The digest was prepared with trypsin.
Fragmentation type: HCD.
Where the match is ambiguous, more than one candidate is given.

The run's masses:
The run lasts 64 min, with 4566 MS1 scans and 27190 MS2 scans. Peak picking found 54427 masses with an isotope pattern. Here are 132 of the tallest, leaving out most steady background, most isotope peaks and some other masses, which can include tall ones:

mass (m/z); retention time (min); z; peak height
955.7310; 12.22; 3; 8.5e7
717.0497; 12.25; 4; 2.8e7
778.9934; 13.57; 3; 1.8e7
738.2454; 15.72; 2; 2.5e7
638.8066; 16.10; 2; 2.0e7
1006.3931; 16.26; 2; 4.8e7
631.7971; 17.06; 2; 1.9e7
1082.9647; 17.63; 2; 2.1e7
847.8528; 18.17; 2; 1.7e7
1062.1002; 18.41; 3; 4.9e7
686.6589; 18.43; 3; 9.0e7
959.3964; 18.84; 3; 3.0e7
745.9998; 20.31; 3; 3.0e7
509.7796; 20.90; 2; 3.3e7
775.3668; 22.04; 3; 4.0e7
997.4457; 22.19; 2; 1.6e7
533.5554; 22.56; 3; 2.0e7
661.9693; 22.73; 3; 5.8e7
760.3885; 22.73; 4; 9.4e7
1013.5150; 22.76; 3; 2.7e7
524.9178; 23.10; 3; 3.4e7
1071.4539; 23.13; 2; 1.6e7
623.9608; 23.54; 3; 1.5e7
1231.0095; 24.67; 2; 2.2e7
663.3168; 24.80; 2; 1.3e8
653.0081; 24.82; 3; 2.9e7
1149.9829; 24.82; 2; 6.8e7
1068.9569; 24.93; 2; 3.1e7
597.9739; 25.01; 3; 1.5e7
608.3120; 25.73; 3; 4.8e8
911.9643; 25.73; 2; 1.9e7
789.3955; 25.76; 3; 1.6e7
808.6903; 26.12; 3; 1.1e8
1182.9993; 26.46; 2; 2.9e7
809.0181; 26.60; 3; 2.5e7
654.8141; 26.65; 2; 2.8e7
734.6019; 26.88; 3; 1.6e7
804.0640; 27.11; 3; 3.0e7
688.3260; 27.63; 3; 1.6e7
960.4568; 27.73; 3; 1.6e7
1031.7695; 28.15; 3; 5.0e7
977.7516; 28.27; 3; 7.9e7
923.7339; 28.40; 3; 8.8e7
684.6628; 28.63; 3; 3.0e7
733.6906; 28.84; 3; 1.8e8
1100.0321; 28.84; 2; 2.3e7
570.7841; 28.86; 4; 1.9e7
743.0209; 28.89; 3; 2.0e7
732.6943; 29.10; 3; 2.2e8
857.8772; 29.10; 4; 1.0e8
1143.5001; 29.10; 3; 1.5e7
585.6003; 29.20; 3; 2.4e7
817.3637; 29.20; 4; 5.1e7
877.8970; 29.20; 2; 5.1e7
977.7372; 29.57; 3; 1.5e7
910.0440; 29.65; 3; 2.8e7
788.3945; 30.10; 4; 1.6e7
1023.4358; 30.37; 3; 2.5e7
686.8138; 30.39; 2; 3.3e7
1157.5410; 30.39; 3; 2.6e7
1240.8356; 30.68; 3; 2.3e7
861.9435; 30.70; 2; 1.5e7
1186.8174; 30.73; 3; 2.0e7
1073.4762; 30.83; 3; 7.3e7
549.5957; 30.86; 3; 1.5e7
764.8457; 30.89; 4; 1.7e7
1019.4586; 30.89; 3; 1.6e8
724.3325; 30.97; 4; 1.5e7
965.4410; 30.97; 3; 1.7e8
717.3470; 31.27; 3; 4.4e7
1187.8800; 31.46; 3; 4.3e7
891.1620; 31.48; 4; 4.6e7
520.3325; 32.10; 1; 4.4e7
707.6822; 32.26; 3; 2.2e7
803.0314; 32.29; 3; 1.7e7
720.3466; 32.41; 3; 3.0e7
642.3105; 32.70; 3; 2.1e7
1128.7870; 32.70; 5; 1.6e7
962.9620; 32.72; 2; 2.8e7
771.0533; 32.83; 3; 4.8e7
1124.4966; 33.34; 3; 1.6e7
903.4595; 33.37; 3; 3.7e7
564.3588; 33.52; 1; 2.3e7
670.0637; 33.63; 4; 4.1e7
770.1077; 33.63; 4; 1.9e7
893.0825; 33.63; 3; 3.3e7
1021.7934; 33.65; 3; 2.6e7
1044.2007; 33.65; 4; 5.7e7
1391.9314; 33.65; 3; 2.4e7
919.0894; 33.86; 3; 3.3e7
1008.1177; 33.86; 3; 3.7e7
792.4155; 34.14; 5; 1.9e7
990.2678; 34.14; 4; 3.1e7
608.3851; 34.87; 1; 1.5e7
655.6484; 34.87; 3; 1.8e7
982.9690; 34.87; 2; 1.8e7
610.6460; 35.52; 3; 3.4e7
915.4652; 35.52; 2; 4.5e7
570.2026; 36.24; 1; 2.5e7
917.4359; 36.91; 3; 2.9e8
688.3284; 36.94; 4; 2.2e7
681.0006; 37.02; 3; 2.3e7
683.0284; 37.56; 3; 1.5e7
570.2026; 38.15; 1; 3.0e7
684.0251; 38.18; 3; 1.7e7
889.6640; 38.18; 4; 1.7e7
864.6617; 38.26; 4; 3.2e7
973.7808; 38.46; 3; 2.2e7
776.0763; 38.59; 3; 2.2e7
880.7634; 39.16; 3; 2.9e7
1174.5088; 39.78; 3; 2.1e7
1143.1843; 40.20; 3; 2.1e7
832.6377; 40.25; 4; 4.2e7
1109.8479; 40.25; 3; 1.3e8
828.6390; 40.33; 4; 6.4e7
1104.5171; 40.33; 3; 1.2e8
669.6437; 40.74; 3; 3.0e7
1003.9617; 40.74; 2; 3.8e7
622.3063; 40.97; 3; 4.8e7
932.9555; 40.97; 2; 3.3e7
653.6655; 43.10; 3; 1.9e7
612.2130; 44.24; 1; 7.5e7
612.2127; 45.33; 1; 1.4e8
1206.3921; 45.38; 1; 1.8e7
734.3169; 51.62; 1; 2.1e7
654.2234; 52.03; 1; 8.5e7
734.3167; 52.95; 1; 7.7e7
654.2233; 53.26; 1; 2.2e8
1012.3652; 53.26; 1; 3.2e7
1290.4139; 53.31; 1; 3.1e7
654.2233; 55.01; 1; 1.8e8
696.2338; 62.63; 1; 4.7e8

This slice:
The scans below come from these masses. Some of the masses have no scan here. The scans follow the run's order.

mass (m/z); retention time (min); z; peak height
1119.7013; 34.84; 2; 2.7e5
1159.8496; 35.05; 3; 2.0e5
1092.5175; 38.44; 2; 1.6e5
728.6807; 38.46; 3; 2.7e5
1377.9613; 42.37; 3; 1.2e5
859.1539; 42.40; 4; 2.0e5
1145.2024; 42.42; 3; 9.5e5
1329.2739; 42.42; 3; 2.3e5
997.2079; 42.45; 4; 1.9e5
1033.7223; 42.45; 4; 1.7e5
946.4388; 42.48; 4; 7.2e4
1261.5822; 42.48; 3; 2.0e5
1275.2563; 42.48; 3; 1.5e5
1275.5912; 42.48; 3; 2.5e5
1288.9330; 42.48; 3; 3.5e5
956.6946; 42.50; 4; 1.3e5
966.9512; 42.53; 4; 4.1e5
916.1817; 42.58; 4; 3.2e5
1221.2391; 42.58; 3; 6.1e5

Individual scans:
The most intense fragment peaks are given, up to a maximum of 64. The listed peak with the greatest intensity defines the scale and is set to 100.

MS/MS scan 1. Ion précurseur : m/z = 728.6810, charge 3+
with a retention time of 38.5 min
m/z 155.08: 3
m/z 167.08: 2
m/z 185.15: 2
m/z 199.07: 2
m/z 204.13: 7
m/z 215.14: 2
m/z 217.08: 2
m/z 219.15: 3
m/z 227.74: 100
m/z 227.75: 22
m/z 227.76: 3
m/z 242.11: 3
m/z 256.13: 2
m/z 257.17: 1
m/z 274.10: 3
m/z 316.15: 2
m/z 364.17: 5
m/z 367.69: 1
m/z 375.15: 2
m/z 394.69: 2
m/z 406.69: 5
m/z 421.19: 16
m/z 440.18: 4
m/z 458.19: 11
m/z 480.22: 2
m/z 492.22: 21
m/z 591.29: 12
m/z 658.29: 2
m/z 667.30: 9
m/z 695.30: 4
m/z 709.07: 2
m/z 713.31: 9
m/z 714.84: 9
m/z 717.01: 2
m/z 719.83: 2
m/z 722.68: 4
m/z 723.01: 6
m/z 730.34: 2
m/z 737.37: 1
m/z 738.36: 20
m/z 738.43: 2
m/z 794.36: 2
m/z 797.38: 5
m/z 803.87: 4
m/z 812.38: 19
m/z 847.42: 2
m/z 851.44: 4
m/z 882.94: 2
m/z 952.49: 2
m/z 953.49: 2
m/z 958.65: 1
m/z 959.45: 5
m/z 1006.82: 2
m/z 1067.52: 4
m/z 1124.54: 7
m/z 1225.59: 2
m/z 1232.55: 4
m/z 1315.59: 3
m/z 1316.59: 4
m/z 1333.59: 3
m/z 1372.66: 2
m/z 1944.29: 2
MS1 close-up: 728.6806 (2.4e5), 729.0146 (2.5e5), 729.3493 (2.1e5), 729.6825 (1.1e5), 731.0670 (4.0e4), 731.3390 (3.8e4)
Peptide candidates:
1. PGSSEPSAVFTGDTLFVAGC(cam)GK	99%
Ion assignments: 155.08 b2 | 199.07 int. SE-H2O | 204.13 y2 | 215.14 int. TL | 217.08 int. SE | 242.11 b3 | 256.13 int. PSA | 274.10 int. TGD | 364.17 y3 | 375.15 int. TGDT | 421.19 y4 | 440.18 b5-H2O | 458.19 b5 | 492.22 y5 | 591.29 y6 | 695.30 b8-H2O | 713.31 b8 | 722.68 parent-H2O+++ | 723.01 parent-NH3+++ | 738.36 y7 | 794.36 b9-H2O | 812.38 b9 | 851.44 y8 | 952.49 y9 | 953.49 y9 isotope | 959.45 b10 | 1067.52 y10 | 1124.54 y11 | 1225.59 y12 | 1232.55 b13 | 1315.59 b14-H2O | 1316.59 b14-H2O isotope | 1333.59 b14 | 1372.66 y13

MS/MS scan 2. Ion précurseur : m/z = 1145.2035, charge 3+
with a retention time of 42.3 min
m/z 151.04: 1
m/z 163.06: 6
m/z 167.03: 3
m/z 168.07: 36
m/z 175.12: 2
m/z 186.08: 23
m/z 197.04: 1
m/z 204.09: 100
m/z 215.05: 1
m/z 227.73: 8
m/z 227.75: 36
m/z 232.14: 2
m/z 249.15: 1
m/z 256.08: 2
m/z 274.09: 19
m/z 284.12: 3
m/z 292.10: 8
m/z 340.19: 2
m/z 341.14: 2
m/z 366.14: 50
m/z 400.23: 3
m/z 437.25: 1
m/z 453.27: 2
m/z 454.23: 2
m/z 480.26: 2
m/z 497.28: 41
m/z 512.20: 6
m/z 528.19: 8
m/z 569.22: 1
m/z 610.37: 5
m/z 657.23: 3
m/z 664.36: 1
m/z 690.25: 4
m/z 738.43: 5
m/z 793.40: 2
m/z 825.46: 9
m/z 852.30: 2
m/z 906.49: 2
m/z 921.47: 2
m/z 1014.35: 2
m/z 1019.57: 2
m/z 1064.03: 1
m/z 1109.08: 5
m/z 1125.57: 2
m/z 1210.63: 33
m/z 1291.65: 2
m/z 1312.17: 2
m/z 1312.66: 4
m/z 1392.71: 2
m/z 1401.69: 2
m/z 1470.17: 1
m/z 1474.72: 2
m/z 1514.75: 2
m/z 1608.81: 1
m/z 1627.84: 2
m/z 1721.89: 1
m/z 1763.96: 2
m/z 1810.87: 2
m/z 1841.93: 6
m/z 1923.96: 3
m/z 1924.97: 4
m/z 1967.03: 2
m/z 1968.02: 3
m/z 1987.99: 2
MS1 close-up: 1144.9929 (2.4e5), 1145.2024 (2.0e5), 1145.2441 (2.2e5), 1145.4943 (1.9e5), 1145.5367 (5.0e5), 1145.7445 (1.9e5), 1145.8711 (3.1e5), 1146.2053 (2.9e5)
Peptide candidates:
1. IGPGEPLELLC(cam)NVSGALPPAGR, glycosylated (about 1216 Da of glycan, composition uncertain)	90%
Ion assignments: 168.07 HexNAc-2H2O oxonium | 175.12 y1 | 186.08 HexNAc-H2O oxonium | 204.09 HexNAc oxonium | 232.14 y2 | 249.15 y5++ | 284.12 int. PGE | 340.19 int. EPL | 341.14 int. GPGE | 366.14 HexHexNAc oxonium | 400.23 y4 | 453.27 int. PLEL | 454.23 b5 | 480.26 y5-NH3 | 497.28 y5 | 528.19 Hex2HexNAc oxonium | 610.37 y6 | 664.36 b7 | 738.43 y8 | 793.40 b8 | 825.46 y9 | 906.49 b9 | 1019.57 b10 | 1109.08 Y0++ | 1210.63 Y1++ | 1312.17 Y2++ | 1312.66 Y2++ isotope | 1392.71 b13 | 1763.96 y17 | 1968.02 b20-H2O

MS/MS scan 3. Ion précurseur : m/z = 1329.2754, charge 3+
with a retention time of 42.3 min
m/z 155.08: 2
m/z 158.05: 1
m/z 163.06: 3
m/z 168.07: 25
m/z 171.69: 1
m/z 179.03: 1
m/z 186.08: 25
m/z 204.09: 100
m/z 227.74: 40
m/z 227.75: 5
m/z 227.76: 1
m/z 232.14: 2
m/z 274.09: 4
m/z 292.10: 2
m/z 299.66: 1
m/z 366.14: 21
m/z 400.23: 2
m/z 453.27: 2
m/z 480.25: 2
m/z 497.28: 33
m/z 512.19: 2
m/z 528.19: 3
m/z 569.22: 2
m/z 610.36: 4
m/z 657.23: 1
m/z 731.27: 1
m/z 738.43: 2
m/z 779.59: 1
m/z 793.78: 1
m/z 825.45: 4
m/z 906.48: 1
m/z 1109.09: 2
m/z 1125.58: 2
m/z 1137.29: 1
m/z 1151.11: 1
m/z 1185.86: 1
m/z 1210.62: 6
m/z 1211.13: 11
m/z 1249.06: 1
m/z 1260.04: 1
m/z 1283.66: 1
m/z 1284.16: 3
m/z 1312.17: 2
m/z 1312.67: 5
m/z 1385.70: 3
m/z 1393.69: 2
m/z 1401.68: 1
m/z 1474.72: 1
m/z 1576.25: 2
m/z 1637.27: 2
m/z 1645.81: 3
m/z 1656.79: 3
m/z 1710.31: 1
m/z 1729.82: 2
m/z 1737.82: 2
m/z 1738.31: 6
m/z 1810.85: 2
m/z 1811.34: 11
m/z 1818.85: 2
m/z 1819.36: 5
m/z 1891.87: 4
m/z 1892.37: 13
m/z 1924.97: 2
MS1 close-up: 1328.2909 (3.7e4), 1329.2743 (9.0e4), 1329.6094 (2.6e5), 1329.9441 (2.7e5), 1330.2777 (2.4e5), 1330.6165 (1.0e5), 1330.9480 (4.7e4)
Peptide candidates:
1. IGPGEPLELLC(cam)NVSGALPPAGR plus an N-glycan near 1769 Da; its composition is open	90%
Ion assignments: 155.08 int. GP | 168.07 HexNAc-2H2O oxonium | 186.08 HexNAc-H2O oxonium | 204.09 HexNAc oxonium | 232.14 y2 | 366.14 HexHexNAc oxonium | 400.23 y4 | 453.27 int. PLEL | 480.25 y5-NH3 | 497.28 y5 | 512.19 HexHexNAcFuc oxonium | 528.19 Hex2HexNAc oxonium | 610.36 y6 | 738.43 y8 | 825.45 y9 | 1109.09 Y0++ | 1210.62 Y1++ | 1211.13 Y1++ isotope | 1283.66 Y1+Fuc++ | 1284.16 Y1+Fuc++ isotope | 1312.17 Y2++ | 1312.67 Y2++ isotope

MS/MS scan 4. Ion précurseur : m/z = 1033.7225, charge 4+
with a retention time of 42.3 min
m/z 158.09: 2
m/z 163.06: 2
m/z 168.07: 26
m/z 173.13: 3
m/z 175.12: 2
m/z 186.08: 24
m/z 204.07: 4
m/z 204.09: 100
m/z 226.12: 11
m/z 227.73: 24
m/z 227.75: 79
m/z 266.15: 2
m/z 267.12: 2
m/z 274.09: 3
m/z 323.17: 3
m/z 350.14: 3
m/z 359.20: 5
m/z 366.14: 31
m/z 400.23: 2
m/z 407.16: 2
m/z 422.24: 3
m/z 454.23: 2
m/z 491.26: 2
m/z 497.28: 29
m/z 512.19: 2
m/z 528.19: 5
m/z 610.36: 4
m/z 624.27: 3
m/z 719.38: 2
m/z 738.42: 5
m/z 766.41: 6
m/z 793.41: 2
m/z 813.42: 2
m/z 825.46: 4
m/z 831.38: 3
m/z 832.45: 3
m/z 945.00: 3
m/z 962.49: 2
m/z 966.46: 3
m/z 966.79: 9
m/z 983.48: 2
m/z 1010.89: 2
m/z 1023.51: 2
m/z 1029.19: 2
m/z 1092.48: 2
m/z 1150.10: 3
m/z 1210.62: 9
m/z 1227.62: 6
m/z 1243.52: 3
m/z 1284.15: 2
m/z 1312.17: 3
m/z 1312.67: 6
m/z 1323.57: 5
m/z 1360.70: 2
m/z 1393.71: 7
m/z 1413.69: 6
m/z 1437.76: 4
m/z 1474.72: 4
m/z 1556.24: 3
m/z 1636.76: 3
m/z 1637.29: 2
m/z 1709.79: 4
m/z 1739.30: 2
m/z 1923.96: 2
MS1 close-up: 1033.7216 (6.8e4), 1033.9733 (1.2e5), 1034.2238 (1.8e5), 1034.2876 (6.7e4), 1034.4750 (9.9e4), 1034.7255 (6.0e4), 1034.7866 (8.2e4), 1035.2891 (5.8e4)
Peptide candidates:
1. IGPGEPLELLC(cam)NVSGALPPAGR with an N-glycan of about 1915 Da, composition not settled	90%
Ion assignments: 158.09 y1-NH3 | 168.07 HexNAc-2H2O oxonium | 175.12 y1 | 186.08 HexNAc-H2O oxonium | 204.09 HexNAc oxonium | 226.12 int. PAG | 266.15 int. PPA | 323.17 int. PPAG | 366.14 HexHexNAc oxonium | 400.23 y4 | 454.23 b5 | 497.28 y5 | 512.19 HexHexNAcFuc oxonium | 528.19 Hex2HexNAc oxonium | 610.36 y6 | 738.42 y8 | 793.41 b8 | 825.46 y9 | 1210.62 Y1++ | 1312.17 Y2++ | 1312.67 Y2++ isotope

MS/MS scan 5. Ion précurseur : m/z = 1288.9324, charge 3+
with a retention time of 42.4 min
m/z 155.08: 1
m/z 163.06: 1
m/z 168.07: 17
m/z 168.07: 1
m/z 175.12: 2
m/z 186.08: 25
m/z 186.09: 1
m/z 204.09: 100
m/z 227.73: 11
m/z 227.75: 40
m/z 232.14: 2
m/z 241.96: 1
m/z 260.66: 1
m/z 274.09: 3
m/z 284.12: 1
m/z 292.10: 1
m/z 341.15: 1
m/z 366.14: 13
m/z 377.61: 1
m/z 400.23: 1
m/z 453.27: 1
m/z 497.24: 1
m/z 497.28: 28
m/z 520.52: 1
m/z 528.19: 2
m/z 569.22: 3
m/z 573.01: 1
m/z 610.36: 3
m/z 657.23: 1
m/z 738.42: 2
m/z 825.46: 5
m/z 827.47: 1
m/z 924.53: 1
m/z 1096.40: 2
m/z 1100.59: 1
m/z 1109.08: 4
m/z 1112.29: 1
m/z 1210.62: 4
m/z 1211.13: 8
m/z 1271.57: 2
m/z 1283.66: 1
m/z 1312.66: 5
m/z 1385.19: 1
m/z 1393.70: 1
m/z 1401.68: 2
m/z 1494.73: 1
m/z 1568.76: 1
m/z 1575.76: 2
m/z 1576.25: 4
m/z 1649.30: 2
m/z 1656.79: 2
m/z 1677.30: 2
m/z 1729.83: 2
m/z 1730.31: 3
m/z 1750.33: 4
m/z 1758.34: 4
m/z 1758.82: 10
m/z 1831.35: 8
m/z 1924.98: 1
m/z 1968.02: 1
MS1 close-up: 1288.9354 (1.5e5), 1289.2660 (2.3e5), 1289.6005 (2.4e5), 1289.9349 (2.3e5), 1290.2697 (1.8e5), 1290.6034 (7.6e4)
Peptide candidates:
1. IGPGEPLELLC(cam)NVSGALPPAGR carrying about 1648 Da of N-glycan of unsettled composition	90%
Ion assignments: 155.08 int. GP | 168.07 HexNAc-2H2O oxonium | 175.12 y1 | 186.08 HexNAc-H2O oxonium | 204.09 HexNAc oxonium | 232.14 y2 | 284.12 int. PGE | 341.15 int. GPGE | 366.14 HexHexNAc oxonium | 400.23 y4 | 453.27 int. PLEL | 497.28 y5 | 528.19 Hex2HexNAc oxonium | 610.36 y6 | 738.42 y8 | 825.46 y9 | 924.53 y10 | 1109.08 Y0++ | 1210.62 Y1++ | 1211.13 Y1++ isotope | 1283.66 Y1+Fuc++ | 1385.19 Y2+Fuc++ | 1968.02 b20-H2O

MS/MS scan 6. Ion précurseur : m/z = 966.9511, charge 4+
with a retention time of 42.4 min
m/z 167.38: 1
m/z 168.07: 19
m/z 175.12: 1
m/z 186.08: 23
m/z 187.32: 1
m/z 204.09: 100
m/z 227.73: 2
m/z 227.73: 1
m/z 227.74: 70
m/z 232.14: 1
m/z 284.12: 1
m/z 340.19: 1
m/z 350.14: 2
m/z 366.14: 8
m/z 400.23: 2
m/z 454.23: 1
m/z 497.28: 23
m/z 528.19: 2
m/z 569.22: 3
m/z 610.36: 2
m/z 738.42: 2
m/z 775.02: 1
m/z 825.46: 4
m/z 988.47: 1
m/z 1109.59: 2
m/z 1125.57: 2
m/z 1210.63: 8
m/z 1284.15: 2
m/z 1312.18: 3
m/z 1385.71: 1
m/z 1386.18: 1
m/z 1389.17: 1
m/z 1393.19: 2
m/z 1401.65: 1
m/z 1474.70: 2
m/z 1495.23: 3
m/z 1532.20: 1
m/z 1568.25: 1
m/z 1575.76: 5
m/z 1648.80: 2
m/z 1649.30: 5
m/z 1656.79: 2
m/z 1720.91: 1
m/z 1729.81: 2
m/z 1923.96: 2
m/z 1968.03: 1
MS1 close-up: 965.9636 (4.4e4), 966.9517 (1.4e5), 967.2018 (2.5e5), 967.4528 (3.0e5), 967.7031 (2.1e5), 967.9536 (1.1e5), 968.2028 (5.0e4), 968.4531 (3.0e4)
Peptide candidates:
1. IGPGEPLELLC(cam)NVSGALPPAGR with an N-glycan of about 1648 Da, composition not settled	90%
Ion assignments: 168.07 HexNAc-2H2O oxonium | 175.12 y1 | 186.08 HexNAc-H2O oxonium | 204.09 HexNAc oxonium | 232.14 y2 | 284.12 int. PGE | 340.19 int. EPL | 366.14 HexHexNAc oxonium | 400.23 y4 | 454.23 b5 | 497.28 y5 | 528.19 Hex2HexNAc oxonium | 610.36 y6 | 738.42 y8 | 825.46 y9 | 1210.63 Y1++ | 1312.18 Y2++ | 1393.19 Y3++ | 1720.91 b17 | 1968.03 b20-H2O

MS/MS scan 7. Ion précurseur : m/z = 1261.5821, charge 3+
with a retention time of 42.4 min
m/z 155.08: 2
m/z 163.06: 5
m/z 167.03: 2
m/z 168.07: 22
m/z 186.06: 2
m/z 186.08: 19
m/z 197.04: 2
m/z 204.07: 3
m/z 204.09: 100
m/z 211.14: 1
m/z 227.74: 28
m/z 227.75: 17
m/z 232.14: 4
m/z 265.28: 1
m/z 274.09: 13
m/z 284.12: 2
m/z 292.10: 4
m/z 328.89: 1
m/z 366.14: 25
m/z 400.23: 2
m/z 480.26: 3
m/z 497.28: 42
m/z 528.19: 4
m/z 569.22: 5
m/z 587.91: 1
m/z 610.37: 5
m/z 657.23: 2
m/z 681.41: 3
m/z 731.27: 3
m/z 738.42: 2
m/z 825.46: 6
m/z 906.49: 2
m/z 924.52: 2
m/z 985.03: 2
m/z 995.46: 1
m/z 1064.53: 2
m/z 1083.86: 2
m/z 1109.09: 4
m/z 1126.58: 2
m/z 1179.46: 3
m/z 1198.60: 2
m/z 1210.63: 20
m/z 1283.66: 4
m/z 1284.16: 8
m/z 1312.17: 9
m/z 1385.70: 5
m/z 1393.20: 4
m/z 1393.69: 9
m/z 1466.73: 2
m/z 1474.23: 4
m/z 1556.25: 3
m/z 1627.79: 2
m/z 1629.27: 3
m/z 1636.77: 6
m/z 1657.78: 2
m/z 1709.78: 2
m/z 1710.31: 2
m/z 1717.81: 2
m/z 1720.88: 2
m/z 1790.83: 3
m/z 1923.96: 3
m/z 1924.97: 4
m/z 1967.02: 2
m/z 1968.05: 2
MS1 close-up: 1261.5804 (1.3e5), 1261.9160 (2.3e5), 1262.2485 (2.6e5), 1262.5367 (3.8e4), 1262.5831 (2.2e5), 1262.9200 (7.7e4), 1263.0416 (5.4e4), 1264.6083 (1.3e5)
Peptide candidates:
1. IGPGEPLELLC(cam)NVSGALPPAGR plus an N-glycan near 1566 Da; its composition is open	90%
Ion assignments: 155.08 int. GP | 168.07 HexNAc-2H2O oxonium | 186.08 HexNAc-H2O oxonium | 204.09 HexNAc oxonium | 211.14 int. PL | 232.14 y2 | 284.12 int. PGE | 366.14 HexHexNAc oxonium | 400.23 y4 | 480.26 y5-NH3 | 497.28 y5 | 528.19 Hex2HexNAc oxonium | 610.37 y6 | 681.41 y7 | 738.42 y8 | 825.46 y9 | 906.49 b9 | 924.52 y10 | 1109.09 Y0++ | 1198.60 y12 | 1210.63 Y1++ | 1283.66 Y1+Fuc++ | 1284.16 Y1+Fuc++ isotope | 1312.17 Y2++ | 1393.20 Y3++ | 1393.69 Y3++ isotope | 1474.23 Y4++ | 1720.88 b17

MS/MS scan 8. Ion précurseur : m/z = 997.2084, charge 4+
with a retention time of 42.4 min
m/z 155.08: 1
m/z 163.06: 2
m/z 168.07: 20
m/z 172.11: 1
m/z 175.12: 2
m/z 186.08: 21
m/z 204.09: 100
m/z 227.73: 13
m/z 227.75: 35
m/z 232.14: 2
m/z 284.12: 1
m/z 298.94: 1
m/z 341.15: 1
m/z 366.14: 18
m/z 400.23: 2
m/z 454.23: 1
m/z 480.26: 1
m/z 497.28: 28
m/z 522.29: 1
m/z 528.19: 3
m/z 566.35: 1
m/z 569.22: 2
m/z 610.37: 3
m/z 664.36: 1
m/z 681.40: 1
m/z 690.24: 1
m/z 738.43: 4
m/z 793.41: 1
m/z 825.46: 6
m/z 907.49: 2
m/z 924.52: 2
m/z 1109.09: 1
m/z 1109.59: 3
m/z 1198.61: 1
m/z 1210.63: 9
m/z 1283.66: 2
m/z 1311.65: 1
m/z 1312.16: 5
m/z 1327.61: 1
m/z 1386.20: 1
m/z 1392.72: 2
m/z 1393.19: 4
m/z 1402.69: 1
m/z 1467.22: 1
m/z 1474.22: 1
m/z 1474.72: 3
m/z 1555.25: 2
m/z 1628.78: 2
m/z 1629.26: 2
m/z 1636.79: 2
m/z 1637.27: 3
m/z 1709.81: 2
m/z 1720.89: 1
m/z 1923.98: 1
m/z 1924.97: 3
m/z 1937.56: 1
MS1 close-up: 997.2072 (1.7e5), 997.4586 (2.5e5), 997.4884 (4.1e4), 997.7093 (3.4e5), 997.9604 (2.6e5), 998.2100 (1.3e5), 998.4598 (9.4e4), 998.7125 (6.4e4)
Peptide candidates:
1. IGPGEPLELLC(cam)N(HexNAc4Hex5Fuc1)VSGALPPAGR	90%
Ion assignments: 155.08 int. GP | 168.07 HexNAc-2H2O oxonium | 175.12 y1 | 186.08 HexNAc-H2O oxonium | 204.09 HexNAc oxonium | 232.14 y2 | 284.12 int. PGE | 341.15 int. GPGE | 366.14 HexHexNAc oxonium | 400.23 y4 | 454.23 b5 | 480.26 y5-NH3 | 497.28 y5 | 528.19 Hex2HexNAc oxonium | 566.35 int. PLELL | 610.37 y6 | 664.36 b7 | 681.40 y7 | 738.43 y8 | 793.41 b8 | 825.46 y9 | 924.52 y10 | 1109.09 Y0++ | 1109.59 Y0++ isotope | 1210.63 Y1++ | 1283.66 Y1+Fuc++ | 1312.16 Y2++ | 1392.72 b13 | 1393.19 Y3++ | 1474.22 Y4++ | 1474.72 Y4++ isotope | 1555.25 Y5++ | 1720.89 b17

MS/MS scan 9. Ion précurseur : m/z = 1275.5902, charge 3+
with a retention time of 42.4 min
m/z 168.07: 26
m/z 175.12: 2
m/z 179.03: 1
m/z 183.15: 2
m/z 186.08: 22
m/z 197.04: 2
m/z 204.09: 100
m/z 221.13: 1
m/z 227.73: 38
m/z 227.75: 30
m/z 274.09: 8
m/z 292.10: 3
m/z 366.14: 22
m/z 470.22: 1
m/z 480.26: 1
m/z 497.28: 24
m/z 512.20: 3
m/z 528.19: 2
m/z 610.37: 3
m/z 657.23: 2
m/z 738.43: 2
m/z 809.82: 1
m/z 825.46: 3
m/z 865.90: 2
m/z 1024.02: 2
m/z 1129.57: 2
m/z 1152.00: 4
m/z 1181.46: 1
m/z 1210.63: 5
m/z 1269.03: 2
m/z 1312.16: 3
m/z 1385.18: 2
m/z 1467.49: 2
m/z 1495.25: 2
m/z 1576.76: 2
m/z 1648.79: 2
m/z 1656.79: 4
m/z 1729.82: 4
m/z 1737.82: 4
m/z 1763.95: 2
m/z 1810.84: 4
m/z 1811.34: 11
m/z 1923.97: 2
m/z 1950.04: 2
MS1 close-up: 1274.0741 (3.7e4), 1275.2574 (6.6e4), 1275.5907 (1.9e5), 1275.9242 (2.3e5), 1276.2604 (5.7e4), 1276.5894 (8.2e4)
Peptide candidates:
1. IGPGEPLELLC(cam)NVSGALPPAGR carrying about 1607 Da of N-glycan of unsettled composition, taking the precursor as the M+1 isotope peak	90%
Ion assignments: 168.07 HexNAc-2H2O oxonium | 175.12 y1 | 186.08 HexNAc-H2O oxonium | 204.09 HexNAc oxonium | 366.14 HexHexNAc oxonium | 480.26 y5-NH3 | 497.28 y5 | 512.20 HexHexNAcFuc oxonium | 528.19 Hex2HexNAc oxonium | 610.37 y6 | 738.43 y8 | 825.46 y9 | 1210.63 Y1++ | 1312.16 Y2++ | 1385.18 Y2+Fuc++ | 1763.95 y17

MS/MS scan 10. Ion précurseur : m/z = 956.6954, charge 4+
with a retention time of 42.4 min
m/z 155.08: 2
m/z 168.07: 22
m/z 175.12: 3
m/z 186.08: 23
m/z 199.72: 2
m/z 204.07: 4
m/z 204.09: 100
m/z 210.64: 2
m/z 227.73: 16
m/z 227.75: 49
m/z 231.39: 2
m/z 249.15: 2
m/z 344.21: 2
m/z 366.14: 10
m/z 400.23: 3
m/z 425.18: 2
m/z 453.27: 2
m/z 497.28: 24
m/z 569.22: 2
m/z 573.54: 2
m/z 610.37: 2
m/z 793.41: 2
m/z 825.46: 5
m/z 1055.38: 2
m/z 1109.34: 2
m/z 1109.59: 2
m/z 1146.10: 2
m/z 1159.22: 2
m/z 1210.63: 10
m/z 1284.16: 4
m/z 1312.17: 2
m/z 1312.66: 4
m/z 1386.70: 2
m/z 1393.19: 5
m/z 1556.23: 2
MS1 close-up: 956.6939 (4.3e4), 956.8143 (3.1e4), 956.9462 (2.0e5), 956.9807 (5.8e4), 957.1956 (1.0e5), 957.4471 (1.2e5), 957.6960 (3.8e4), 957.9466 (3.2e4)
Peptide candidates:
1. IGPGEPLELLC(cam)NVSGALPPAGR carrying about 1607 Da of N-glycan of unsettled composition	90%
Ion assignments: 155.08 int. GP | 168.07 HexNAc-2H2O oxonium | 175.12 y1 | 186.08 HexNAc-H2O oxonium | 204.09 HexNAc oxonium | 249.15 y5++ | 366.14 HexHexNAc oxonium | 400.23 y4 | 453.27 int. PLEL | 497.28 y5 | 610.37 y6 | 793.41 b8 | 825.46 y9 | 1210.63 Y1++ | 1312.17 Y2++ | 1312.66 Y2++ isotope | 1393.19 Y3++

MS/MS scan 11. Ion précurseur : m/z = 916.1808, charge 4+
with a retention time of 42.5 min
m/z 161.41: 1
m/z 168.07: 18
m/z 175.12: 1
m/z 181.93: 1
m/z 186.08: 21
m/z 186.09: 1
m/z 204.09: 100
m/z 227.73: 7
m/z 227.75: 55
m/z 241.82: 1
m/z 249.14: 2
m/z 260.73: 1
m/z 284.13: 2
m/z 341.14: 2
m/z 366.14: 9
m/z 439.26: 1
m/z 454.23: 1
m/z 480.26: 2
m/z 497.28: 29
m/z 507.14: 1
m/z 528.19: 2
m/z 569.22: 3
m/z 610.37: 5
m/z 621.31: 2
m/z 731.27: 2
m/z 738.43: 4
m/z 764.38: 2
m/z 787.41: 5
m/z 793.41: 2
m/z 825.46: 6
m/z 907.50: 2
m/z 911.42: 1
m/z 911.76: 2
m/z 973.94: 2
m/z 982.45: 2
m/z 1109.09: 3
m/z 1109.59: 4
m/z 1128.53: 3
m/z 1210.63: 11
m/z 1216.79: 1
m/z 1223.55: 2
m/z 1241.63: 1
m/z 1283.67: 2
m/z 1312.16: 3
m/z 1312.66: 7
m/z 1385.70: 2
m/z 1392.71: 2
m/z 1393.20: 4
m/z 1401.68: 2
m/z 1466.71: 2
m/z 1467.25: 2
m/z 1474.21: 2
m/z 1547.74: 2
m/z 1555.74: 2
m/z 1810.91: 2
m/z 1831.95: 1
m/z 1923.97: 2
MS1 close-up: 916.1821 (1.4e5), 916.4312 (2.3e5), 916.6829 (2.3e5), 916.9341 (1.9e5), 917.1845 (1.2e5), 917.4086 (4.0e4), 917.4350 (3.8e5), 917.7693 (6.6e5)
Peptide candidates:
1. IGPGEPLELLC(cam)N(HexNAc4Hex3Fuc1)VSGALPPAGR	90%
Ion assignments: 168.07 HexNAc-2H2O oxonium | 175.12 y1 | 186.08 HexNAc-H2O oxonium | 204.09 HexNAc oxonium | 249.14 y5++ | 284.13 int. PGE | 341.14 int. GPGE | 366.14 HexHexNAc oxonium | 454.23 b5 | 480.26 y5-NH3 | 497.28 y5 | 528.19 Hex2HexNAc oxonium | 610.37 y6 | 738.43 y8 | 793.41 b8 | 825.46 y9 | 907.50 y10-NH3 | 1109.09 Y0++ | 1109.59 Y0++ isotope | 1210.63 Y1++ | 1283.67 Y1+Fuc++ | 1312.16 Y2++ | 1312.66 Y2++ isotope | 1392.71 b13 | 1393.20 Y3++ | 1474.21 Y4++

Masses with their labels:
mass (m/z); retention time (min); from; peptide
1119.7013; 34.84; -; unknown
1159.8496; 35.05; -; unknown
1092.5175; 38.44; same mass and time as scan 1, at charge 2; PGSSEPSAVFTGDTLFVAGC(cam)GK
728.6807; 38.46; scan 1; PGSSEPSAVFTGDTLFVAGC(cam)GK
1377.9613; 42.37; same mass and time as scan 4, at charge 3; IGPGEPLELLC(cam)NVSGALPPAGR, glycosylated (about 1915 Da of glycan, composition uncertain)
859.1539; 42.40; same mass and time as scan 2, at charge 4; IGPGEPLELLC(cam)NVSGALPPAGR, glycosylated (about 1216 Da of glycan, composition uncertain)
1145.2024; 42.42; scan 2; IGPGEPLELLC(cam)NVSGALPPAGR, glycosylated (about 1216 Da of glycan, composition uncertain)
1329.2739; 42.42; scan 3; IGPGEPLELLC(cam)NVSGALPPAGR carrying about 1769 Da of N-glycan of unsettled composition
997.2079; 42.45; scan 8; IGPGEPLELLC(cam)N(HexNAc4Hex5Fuc1)VSGALPPAGR
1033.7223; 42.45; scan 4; IGPGEPLELLC(cam)NVSGALPPAGR, glycosylated (about 1915 Da of glycan, composition uncertain)
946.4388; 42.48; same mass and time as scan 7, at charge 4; IGPGEPLELLC(cam)NVSGALPPAGR plus an N-glycan near 1566 Da; its composition is open
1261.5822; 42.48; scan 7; IGPGEPLELLC(cam)NVSGALPPAGR plus an N-glycan near 1566 Da; its composition is open
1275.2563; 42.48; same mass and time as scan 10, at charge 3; IGPGEPLELLC(cam)NVSGALPPAGR, glycosylated (about 1607 Da of glycan, composition uncertain)
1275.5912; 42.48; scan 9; IGPGEPLELLC(cam)NVSGALPPAGR plus an N-glycan near 1607 Da; its composition is open, taking the precursor as the M+1 isotope peak
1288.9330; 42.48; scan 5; IGPGEPLELLC(cam)NVSGALPPAGR plus an N-glycan near 1648 Da; its composition is open
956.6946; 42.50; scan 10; IGPGEPLELLC(cam)NVSGALPPAGR with an N-glycan of about 1607 Da, composition not settled
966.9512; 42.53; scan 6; IGPGEPLELLC(cam)NVSGALPPAGR, glycosylated (about 1648 Da of glycan, composition uncertain)
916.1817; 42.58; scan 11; IGPGEPLELLC(cam)N(HexNAc4Hex3Fuc1)VSGALPPAGR
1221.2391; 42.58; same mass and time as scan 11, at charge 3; IGPGEPLELLC(cam)N(HexNAc4Hex3Fuc1)VSGALPPAGR